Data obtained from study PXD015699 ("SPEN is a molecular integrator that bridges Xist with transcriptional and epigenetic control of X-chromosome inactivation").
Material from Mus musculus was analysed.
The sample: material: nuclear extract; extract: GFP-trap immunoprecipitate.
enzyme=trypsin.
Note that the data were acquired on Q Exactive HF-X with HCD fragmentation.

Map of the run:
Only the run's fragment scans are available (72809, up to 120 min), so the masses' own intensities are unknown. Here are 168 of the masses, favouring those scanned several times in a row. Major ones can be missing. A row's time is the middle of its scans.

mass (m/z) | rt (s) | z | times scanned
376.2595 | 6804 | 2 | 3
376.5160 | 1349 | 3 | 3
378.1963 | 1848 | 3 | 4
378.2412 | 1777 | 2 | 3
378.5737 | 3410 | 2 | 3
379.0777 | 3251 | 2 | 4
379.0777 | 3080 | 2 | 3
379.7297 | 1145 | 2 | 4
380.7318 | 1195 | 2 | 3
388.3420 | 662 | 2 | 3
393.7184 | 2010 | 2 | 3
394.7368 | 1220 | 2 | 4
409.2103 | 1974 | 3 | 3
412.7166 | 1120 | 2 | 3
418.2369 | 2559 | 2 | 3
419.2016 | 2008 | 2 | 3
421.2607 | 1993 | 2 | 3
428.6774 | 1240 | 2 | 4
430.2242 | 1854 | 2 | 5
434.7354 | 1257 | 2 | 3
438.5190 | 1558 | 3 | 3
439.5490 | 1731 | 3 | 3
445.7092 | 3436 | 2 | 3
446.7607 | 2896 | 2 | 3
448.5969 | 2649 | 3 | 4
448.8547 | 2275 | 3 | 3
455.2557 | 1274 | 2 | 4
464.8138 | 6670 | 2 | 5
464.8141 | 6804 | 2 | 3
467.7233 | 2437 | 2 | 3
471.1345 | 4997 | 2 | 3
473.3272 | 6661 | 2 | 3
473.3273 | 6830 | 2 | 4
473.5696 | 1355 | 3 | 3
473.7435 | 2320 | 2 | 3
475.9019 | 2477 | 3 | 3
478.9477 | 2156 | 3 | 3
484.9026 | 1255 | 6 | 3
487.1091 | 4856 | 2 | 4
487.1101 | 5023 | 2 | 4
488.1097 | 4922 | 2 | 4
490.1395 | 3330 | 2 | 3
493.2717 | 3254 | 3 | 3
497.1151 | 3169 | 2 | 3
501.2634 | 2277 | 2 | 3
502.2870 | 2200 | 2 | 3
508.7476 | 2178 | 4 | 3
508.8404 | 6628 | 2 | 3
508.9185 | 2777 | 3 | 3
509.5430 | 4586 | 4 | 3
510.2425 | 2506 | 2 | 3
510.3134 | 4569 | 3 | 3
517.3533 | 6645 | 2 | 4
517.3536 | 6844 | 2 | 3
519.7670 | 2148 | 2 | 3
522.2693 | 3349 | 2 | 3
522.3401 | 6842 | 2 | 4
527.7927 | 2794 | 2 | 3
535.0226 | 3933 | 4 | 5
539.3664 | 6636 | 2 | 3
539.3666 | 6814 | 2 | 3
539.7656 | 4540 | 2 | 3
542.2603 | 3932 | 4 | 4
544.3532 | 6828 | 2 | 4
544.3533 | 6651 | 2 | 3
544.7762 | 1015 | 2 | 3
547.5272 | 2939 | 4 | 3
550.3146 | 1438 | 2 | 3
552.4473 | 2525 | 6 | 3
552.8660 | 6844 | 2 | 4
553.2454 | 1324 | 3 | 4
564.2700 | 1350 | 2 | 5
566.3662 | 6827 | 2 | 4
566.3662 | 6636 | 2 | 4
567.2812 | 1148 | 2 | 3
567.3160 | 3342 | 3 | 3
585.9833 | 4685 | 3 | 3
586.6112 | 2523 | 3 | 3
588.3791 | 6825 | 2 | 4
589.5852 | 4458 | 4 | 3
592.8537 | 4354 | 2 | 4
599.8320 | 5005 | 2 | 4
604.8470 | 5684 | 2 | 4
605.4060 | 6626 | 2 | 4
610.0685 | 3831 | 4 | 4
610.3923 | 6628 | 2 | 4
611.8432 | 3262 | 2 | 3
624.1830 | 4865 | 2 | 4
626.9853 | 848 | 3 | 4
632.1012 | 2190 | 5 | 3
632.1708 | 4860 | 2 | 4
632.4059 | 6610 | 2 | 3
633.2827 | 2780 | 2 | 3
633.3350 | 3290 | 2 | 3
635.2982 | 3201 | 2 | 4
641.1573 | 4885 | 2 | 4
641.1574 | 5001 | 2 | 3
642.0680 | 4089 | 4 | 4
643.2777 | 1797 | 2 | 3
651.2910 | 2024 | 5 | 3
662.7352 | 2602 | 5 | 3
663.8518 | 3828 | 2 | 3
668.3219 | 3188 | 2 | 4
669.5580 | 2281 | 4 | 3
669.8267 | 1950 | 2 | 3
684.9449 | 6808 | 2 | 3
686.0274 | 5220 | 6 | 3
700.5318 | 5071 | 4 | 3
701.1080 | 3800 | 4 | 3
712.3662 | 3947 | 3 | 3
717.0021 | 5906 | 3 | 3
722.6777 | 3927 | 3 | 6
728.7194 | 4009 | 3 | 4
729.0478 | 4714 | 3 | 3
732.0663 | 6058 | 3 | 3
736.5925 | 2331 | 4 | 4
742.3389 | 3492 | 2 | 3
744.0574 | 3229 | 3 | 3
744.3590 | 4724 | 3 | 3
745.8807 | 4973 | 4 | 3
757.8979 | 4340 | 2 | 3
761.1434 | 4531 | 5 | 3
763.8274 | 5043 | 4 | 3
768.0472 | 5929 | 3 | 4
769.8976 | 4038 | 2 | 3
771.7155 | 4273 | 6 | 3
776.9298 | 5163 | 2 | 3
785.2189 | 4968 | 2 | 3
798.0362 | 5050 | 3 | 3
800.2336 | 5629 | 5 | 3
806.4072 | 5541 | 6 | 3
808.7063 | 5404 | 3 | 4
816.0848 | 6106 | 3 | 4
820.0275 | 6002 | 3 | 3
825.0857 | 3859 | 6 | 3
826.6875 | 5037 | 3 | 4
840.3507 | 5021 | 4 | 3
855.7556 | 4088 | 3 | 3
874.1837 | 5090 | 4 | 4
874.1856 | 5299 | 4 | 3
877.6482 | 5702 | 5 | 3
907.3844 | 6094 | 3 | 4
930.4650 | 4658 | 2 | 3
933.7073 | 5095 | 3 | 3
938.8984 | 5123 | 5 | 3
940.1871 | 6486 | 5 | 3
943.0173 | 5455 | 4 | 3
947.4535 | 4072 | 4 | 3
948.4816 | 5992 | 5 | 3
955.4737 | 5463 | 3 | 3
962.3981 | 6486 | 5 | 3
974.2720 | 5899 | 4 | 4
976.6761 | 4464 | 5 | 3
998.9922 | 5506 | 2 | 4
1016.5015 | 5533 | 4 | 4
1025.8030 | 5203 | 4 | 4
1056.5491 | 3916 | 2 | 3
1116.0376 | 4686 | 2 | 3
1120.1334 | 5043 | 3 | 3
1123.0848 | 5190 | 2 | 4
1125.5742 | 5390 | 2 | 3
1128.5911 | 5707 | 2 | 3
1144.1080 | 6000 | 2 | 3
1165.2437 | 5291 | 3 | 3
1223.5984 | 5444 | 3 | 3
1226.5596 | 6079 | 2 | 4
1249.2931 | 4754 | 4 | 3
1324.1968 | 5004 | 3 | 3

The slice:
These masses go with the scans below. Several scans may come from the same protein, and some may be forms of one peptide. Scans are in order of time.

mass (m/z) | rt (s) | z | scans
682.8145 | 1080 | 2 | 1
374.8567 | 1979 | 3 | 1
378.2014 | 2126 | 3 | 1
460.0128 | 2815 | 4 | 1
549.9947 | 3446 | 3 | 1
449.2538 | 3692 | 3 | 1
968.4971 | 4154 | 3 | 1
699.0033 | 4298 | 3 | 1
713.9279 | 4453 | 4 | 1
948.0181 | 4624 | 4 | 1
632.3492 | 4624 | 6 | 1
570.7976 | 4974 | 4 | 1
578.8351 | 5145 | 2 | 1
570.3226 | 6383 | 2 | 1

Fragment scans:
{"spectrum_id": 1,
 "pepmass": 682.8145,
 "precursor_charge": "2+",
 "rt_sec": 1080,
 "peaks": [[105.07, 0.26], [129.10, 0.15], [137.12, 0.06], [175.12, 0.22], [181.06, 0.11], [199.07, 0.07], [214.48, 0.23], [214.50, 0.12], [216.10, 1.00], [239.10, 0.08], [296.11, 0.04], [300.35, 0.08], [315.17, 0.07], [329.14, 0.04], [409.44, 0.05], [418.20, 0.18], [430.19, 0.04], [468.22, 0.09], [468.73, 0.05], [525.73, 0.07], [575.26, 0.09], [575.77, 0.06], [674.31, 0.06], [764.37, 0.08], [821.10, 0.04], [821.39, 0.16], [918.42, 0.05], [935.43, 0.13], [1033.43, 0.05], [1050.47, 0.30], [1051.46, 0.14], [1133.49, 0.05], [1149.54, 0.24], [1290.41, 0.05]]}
Sequence: SQVDNGSMKGGER 0.99
Peaks accounted for: b2 (216.10), y10 (1050.47), y11 (1149.54), y1 (175.12), y4 (418.20), y8 (821.39), y9 (935.43), y9^2 (468.22), y7 (764.37), b3 (315.17), y10^2 (525.73), b2-NH3 (199.07), p-NH3^2 (674.31), y10-NH3 (1033.43), b4 (430.19)

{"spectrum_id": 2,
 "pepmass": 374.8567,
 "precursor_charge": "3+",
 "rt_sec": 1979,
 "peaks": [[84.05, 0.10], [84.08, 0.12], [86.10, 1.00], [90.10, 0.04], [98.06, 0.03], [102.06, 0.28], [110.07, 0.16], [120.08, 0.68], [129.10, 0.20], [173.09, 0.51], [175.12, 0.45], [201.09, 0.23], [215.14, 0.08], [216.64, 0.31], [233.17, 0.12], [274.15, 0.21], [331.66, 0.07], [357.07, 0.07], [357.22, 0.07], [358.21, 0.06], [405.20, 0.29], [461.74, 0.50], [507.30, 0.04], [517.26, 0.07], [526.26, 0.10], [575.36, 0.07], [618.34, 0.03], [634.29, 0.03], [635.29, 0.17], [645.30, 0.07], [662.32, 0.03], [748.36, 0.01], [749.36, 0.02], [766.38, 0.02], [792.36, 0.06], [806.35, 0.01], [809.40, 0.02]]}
Sequence: AELFDDTRR 0.99
Peaks accounted for: imm(L/I) (86.10), imm(F) (120.08), a2 (173.09), y7^2 (461.74), y1 (175.12), y3^2 (216.64), y6^2 (405.20), imm(E) (102.06), b2 (201.09), y4^2 (274.15), y8^2 (526.26), imm(E-H2O) (84.05), y5-NH3 (645.30), y8-H2O^2 (517.26), y5^2 (331.66), y6-NH3 (792.36), y5 (662.32), y6 (809.40)

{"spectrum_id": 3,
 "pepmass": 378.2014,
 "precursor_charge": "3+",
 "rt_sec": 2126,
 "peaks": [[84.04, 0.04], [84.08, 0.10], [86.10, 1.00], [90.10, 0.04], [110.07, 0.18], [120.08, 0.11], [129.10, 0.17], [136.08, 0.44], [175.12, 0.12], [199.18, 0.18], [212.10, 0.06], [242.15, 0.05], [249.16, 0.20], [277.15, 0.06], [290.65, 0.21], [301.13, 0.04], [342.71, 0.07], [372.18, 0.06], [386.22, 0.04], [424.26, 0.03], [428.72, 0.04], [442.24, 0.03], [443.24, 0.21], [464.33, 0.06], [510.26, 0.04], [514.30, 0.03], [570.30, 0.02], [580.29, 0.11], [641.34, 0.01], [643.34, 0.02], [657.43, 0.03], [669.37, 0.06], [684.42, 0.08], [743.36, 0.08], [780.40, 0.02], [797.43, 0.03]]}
Sequence: IYLYHGPNR 0.99
Peaks accounted for: imm(L/I) (86.10), imm(Y) (136.08), y5^2 (290.65), y4 (443.24), a2 (249.16), imm(H) (110.07), y1 (175.12), y5 (580.29), y6 (743.36), y6^2 (372.18), PN internal (212.10), b2 (277.15), y8^2 (510.26), YH internal (301.13), y3 (386.22), y7^2 (428.72)

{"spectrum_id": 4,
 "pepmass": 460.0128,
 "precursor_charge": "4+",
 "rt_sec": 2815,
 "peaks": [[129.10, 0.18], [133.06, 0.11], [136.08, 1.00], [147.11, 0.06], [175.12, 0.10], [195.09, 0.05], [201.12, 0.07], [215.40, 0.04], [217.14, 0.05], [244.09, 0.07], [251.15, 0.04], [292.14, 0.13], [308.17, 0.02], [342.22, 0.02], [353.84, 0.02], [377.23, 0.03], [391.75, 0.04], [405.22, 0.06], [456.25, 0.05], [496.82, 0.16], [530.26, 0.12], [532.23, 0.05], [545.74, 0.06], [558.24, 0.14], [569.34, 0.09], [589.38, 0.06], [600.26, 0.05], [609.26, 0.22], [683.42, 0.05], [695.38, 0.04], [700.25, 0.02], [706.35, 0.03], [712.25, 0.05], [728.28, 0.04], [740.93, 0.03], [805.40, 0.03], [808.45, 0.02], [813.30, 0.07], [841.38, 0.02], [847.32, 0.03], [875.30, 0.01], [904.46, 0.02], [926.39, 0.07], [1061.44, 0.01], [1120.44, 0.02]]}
Sequence: DQLDSTGKPLVALPARR 0.90
Peaks accounted for: y9^2 (496.82), y1 (175.12), b2 (244.09), y11^2 (589.38), y6 (683.42), y7^2 (391.75), y14^2 (740.93), y6^2 (342.22)

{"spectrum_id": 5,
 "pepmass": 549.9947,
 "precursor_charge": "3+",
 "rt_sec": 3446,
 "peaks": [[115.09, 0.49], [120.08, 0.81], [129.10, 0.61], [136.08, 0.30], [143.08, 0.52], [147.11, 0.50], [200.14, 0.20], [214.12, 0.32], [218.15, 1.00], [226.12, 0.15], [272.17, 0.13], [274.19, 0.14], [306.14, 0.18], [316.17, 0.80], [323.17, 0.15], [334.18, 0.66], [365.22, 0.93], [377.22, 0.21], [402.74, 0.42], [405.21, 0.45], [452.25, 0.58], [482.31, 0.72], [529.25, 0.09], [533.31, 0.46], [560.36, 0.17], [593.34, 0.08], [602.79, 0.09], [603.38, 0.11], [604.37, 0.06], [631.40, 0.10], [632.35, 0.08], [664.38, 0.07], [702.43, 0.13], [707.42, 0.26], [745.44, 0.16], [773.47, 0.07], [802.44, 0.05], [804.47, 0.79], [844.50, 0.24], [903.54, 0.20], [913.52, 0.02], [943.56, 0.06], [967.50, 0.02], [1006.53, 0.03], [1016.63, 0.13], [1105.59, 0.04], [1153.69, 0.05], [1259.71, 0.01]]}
Sequence: AAAAPLHLVPPQPLPR 0.99
Peaks accounted for: y7 (804.47), y4 (482.31), b2 (143.08), a2 (115.09), PPQPL internal (533.31), y7^2 (402.74), b3 (214.12), y6 (707.42), b9 (844.50), y8 (903.54), b8 (745.44), PPQ internal (323.17), y9 (1016.63), y2 (272.17), b7 (632.35), y5-NH3 (593.34), y10 (1153.69)

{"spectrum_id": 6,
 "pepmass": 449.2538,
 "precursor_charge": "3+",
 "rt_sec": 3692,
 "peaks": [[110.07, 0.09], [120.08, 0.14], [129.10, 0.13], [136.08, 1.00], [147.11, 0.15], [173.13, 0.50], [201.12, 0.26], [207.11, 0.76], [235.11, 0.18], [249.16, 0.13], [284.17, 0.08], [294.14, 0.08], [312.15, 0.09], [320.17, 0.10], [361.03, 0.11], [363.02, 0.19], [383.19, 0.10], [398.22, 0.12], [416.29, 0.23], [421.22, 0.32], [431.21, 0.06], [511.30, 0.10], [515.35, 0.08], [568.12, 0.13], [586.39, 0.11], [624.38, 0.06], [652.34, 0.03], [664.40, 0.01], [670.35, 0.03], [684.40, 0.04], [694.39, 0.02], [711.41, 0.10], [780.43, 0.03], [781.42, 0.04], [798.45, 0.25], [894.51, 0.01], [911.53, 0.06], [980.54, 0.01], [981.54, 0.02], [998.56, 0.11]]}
Sequence: AYISLSSLINHK 0.99
Peaks accounted for: imm(Y) (136.08), a2 (207.11), IS-CO internal (173.13), IS internal (201.12), y7 (798.45), b2 (235.11), y1 (147.11), y1-H2O (129.10), y3 (398.22), y9 (998.56), y6 (711.41), y4 (511.30), imm(H) (110.07), y2 (284.17), y8 (911.53), y5 (624.38), y7-NH3 (781.42), y7-H2O (780.43), y9-NH3 (981.54), y6-NH3 (694.39), y8-NH3 (894.51)

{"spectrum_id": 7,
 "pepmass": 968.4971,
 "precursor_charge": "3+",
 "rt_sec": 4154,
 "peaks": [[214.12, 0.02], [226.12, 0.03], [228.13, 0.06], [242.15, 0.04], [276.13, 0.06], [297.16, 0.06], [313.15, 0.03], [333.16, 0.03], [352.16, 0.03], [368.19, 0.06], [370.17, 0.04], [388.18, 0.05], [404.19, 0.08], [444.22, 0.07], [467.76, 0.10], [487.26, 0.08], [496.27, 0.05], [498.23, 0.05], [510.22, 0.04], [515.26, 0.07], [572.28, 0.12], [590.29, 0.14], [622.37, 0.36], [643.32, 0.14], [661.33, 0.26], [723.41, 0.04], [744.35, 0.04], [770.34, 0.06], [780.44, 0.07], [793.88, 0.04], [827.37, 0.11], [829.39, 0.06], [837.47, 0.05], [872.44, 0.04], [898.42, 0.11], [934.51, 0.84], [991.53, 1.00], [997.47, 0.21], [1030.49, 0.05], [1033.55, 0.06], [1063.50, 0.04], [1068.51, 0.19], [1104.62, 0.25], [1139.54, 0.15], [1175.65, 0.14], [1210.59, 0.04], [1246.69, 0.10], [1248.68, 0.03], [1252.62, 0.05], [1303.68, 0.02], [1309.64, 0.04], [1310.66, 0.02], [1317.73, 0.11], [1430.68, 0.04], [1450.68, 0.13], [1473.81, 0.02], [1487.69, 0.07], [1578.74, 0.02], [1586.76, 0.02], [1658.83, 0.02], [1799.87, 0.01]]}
Sequence: AGFQSVAPSGGAGASGGAGVAAALGPGGTPGPPVR 0.99
Peaks accounted for: y11 (991.53), y10 (934.51), y6 (622.37), b7 (661.33), y12 (1104.62), y13 (1175.65), b6 (590.29), b7-H2O (643.32), b6-H2O (572.28), y15 (1317.73), y14 (1246.69), y10^2 (467.76), b4 (404.19), b19 (1487.69), y8 (780.44), AGV internal (228.13), b3 (276.13), y11^2 (496.27), b12 (1030.49), y7 (723.41), b18 (1430.68), PSGGA internal (370.17), VAA internal (242.15), GFQ internal (333.16), APSG internal (313.15), y17 (1473.81), AAA internal (214.12), b20 (1586.76), b23 (1799.87)

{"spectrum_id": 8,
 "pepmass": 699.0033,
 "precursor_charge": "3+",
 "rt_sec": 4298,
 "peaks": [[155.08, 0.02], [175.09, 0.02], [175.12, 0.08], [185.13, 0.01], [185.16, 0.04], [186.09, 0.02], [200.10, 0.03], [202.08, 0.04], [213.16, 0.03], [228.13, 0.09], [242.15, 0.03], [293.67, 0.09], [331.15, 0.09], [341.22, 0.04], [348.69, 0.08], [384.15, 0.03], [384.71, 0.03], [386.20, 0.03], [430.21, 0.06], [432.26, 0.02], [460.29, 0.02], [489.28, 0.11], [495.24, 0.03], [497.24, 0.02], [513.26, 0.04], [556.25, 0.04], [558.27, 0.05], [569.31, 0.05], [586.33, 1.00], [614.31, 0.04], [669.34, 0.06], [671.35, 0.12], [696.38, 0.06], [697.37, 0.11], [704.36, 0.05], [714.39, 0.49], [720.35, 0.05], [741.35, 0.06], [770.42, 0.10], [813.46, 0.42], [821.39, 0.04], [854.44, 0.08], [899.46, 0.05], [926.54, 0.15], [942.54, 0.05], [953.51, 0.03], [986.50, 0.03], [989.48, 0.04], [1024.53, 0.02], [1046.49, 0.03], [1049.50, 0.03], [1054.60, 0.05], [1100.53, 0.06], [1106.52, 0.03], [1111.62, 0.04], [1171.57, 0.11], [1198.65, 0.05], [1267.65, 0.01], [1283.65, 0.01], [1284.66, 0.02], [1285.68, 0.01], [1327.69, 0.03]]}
Sequence: RFGMLDTIDGPGMEDTALR 0.90
Peaks accounted for: y1 (175.12), y6 (704.36), b6 (720.35), b7 (821.39), y9 (989.48), y9^2 (495.24), b10 (1106.52), y10 (1046.49), b9 (1049.50), y4 (460.29)

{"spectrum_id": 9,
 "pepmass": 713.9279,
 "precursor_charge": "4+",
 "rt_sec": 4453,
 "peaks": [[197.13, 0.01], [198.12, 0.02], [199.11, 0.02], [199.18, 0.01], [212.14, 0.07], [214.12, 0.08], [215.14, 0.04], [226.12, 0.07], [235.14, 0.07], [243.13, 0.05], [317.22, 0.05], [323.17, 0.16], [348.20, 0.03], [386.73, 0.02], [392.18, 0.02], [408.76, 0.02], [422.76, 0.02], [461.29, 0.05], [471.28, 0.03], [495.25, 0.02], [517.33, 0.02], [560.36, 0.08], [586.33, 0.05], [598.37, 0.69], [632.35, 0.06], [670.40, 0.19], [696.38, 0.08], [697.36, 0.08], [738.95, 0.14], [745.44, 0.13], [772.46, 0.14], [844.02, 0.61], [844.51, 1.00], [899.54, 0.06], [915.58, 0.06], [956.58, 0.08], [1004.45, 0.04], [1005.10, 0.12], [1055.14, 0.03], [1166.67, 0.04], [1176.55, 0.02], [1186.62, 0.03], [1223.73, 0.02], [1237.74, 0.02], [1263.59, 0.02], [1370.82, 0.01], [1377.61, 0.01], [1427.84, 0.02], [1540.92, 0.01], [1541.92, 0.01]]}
Relative to scan 5, the neutral mass is about 1204.72 Da heavier. The peaks in common include scan 5's b3, b7, b8 and b9. Moved by the same mass, divided by the ion's charge: scan 5's y7^2 to 1005.10 (y19^2 here).
Sequence: AAAAPLHLVPPQPLPRPLIQPASSLGLK 0.90
Peaks accounted for: b9 (844.51), y16^2 (844.02), y19^3 (670.40), PPQ internal (323.17), y8 (772.46), y14^2 (738.95), b8 (745.44), y19^2 (1005.10), y18^2 (956.58), b3 (214.12), PLHLV internal (560.36), PQ internal (226.12), b7 (632.35), y17-NH3^2 (899.54), y3 (317.22), PLHL internal (461.29), b12 (1166.67), b10^2 (471.28), PLH internal (348.20), y8^2 (386.73), b9^2 (422.76), y12 (1223.73), PQ-CO internal (198.12), VP internal (197.13)
Probable co-eluting peptide: YVELFLNSTAGASGGAYEHR, charge 3, m/z 714.68; its peaks: b3 (392.18), y10 (1004.45), y12 (1176.55), y14 (1377.61)

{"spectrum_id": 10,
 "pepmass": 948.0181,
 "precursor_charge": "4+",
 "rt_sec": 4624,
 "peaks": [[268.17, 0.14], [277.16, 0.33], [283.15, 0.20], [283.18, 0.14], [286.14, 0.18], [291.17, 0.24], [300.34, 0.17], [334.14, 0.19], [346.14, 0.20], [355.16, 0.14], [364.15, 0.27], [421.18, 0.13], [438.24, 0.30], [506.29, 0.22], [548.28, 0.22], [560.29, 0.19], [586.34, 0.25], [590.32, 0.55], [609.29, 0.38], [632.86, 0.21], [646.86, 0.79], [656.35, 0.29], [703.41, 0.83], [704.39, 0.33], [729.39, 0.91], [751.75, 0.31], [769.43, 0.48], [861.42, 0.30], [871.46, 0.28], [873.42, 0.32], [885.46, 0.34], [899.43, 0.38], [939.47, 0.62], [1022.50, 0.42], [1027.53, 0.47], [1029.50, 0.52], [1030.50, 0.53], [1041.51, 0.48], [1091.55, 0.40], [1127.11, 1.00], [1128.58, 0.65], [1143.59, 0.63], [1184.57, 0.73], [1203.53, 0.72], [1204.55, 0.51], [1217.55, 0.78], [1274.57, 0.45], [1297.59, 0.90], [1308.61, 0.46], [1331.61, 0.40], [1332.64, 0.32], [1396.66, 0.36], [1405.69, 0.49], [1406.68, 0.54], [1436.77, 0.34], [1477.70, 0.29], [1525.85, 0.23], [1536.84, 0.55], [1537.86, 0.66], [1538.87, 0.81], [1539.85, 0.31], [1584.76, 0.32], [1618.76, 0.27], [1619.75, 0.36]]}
Sequence: FSEIPQRLHALLMPPEPIIINHVISVDPNDQKK 0.90
Peaks accounted for: y20^2 (1127.11), y6 (729.39), b12^2 (703.41), b11^2 (646.86), y10 (1143.59), b10^2 (590.32), b13 (1536.84), y9 (1030.50), b9-NH3 (1091.55), y20^3 (751.75), b3 (364.15), b3-H2O (346.14)

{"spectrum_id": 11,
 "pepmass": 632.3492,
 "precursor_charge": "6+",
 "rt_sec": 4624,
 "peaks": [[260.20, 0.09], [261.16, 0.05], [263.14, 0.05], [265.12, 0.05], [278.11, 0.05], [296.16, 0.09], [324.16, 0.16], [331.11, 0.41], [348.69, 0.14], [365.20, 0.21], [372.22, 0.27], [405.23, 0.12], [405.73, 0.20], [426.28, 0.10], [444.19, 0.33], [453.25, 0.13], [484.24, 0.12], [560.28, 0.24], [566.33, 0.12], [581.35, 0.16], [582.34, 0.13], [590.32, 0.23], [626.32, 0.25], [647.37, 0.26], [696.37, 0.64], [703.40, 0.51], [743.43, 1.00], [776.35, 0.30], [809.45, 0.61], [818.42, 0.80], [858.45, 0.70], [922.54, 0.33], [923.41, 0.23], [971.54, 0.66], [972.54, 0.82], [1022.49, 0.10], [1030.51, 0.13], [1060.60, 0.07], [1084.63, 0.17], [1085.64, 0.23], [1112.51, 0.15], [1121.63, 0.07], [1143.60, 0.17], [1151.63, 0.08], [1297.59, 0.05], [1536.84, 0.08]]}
Same neutral mass as scan 10, in a different charge state and at about the same time. Recurring here: scan 10's b10^2, b12^2, b13, y9 and y10.
Sequence: FSEIPQRLHALLMPPEPIIINHVISVDPNDQKK 0.90
Peaks accounted for: b7 (858.45), b8 (971.54), b12^2 (703.40), b10^2 (590.32), y6^2 (365.20), y10 (1143.60), PPE internal (324.16), y9 (1030.51), b13 (1536.84)
Probable co-eluting peptide: DIKPQNLLLDPDTAVLK, charge 3, m/z 631.69; its peaks: y2 (260.20), b6 (696.37), y7 (743.43), b7 (809.45), b8 (922.54), y10 (1084.63)

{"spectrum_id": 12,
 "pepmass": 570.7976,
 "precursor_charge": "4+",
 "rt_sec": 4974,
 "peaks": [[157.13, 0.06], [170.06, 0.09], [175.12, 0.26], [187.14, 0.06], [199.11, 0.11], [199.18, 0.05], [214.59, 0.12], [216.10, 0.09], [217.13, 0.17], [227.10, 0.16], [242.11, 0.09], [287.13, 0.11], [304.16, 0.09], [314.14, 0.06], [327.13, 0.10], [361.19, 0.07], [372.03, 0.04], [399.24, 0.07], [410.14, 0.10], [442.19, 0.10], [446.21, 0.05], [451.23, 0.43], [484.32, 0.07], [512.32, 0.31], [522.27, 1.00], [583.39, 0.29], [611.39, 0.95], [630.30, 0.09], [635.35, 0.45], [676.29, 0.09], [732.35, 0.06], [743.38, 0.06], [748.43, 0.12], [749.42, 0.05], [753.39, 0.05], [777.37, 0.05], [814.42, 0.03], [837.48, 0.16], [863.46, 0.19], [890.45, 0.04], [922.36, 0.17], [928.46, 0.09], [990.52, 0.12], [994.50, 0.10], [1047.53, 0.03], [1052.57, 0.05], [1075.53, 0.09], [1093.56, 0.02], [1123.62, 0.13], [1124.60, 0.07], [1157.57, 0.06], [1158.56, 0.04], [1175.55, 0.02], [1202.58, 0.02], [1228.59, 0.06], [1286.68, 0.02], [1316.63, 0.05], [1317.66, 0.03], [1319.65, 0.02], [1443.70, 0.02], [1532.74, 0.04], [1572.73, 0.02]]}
Sequence: IRELVPESQAYMDLLAFER 0.99
Peaks accounted for: y4 (522.27), b5 (611.39), y5 (635.35), y3 (451.23), b4 (512.32), a5 (583.39), y1 (175.12), y7 (863.46), PE internal (227.10), b7 (837.48), b10 (1123.62), y6 (748.43), PE-CO internal (199.11), y2-NH3 (287.13), YMD internal (410.14), y8 (994.50), PESQ internal (442.19), y18-NH3^2 (1075.53), y2 (304.16), PESQAY internal (676.29), SQ internal (216.10), a4 (484.32), b3 (399.24), y9 (1157.57), y10 (1228.59), PES internal (314.14), b9 (1052.57), b13 (1532.74), y12 (1443.70), b11 (1286.68), y13 (1572.73)

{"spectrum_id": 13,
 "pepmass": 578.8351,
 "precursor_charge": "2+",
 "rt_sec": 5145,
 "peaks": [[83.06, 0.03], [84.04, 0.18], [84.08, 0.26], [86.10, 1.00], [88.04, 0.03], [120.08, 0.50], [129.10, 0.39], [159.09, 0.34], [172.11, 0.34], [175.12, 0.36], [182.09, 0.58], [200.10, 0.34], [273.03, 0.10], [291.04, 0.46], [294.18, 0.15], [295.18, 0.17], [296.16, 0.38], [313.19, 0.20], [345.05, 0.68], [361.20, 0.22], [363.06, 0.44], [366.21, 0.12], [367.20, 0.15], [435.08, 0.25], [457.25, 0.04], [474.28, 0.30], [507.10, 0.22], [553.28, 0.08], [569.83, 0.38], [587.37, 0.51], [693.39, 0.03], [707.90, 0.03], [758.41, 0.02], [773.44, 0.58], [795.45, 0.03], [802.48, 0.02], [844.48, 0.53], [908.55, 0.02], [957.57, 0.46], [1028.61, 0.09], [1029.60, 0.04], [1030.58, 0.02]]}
Sequence: QALAWLLWR 0.99
Peaks accounted for: imm(L/I) (86.10), y5 (773.44), b2-H2O (182.09), y6 (844.48), y4 (587.37), y7 (957.57), b3-NH3 (296.16), p-H2O^2 (569.83), y1 (175.12), b2 (200.10), a2 (172.11), imm(W) (159.09), y3 (474.28), y2 (361.20), b3 (313.19), imm(Q-NH3) (84.04), b3-H2O (295.18), b4-NH3 (367.20), b4-H2O (366.21), y8 (1028.61), b5-NH3 (553.28), y3-NH3 (457.25)

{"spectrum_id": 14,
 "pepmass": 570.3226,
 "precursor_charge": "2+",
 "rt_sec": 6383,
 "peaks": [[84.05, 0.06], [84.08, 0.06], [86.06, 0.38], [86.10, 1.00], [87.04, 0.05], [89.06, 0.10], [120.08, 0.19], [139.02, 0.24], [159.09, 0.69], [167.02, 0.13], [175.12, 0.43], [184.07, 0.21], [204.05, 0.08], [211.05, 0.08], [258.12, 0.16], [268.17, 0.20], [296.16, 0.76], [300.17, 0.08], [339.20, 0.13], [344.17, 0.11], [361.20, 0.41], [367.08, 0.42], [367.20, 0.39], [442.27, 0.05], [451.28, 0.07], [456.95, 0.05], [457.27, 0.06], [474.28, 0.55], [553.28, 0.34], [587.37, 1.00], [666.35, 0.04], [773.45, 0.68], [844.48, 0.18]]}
Against scan 13, this peptide measures about 17.03 Da lighter. Recurring here: scan 13's y1, y2, y3, y4, y5 and y6. Shifted by that mass: that scan's b3 to 296.16.
Sequence: (-17.03)-QALAWLLWR 0.99
Peaks accounted for: imm(L/I) (86.10), y4 (587.37), b3 (296.16), imm(W) (159.09), y5 (773.45), y3 (474.28), y1 (175.12), y2 (361.20), b4 (367.20), b5 (553.28), a3 (268.17), y6 (844.48), AW internal (258.12), a4 (339.20), y2-NH3 (344.17), WL internal (300.17), a1 (84.05)

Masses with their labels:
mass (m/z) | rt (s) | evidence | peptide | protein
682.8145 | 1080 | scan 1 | SQVDNGSMKGGER | Ttf2
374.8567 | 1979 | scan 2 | AELFDDTRR | Ttf2
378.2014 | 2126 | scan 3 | IYLYHGPNR | Ttf2
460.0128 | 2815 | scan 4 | DQLDSTGKPLVALPARR | Ttf2
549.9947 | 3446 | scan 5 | AAAAPLHLVPPQPLPR | Ttf2
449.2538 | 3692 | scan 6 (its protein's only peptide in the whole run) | AYISLSSLINHK | Zfp62 (rests on one peptide)
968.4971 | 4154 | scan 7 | AGFQSVAPSGGAGASGGAGVAAALGPGGTPGPPVR | Smarcd1
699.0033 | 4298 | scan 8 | RFGMLDTIDGPGMEDTALR | Mprip
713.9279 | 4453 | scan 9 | AAAAPLHLVPPQPLPRPLIQPASSLGLK | Ttf2
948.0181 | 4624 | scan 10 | FSEIPQRLHALLMPPEPIIINHVISVDPNDQKK | Smarcd1
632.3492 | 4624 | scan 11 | FSEIPQRLHALLMPPEPIIINHVISVDPNDQKK | Smarcd1
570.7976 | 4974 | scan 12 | IRELVPESQAYMDLLAFER | Smarcd1 (or a close relative)
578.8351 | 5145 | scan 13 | QALAWLLWR | Ttf2
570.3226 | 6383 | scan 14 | (-17.03)-QALAWLLWR | Ttf2

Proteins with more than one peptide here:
- Scans 1, 2, 3, 4, 5, 9, 13 and 14: 7 peptides of Transcription termination factor 2 (Ttf2, Q5NC05). These scans cover residues 458-485, 552-560, 647-655, 772-784, 799-815 and 957-965 of its 1138 residues.
- Scans 7, 10, 11 and 12: 3 peptides of SWI/SNF-related matrix-associated actin-dependent regulator of chromatin subfamily D member 1 (Smarcd1, Q61466). These scans cover residues 5-39, 137-155 and 354-386 of its 515 residues. 1 of the peptides could also come from a close relative.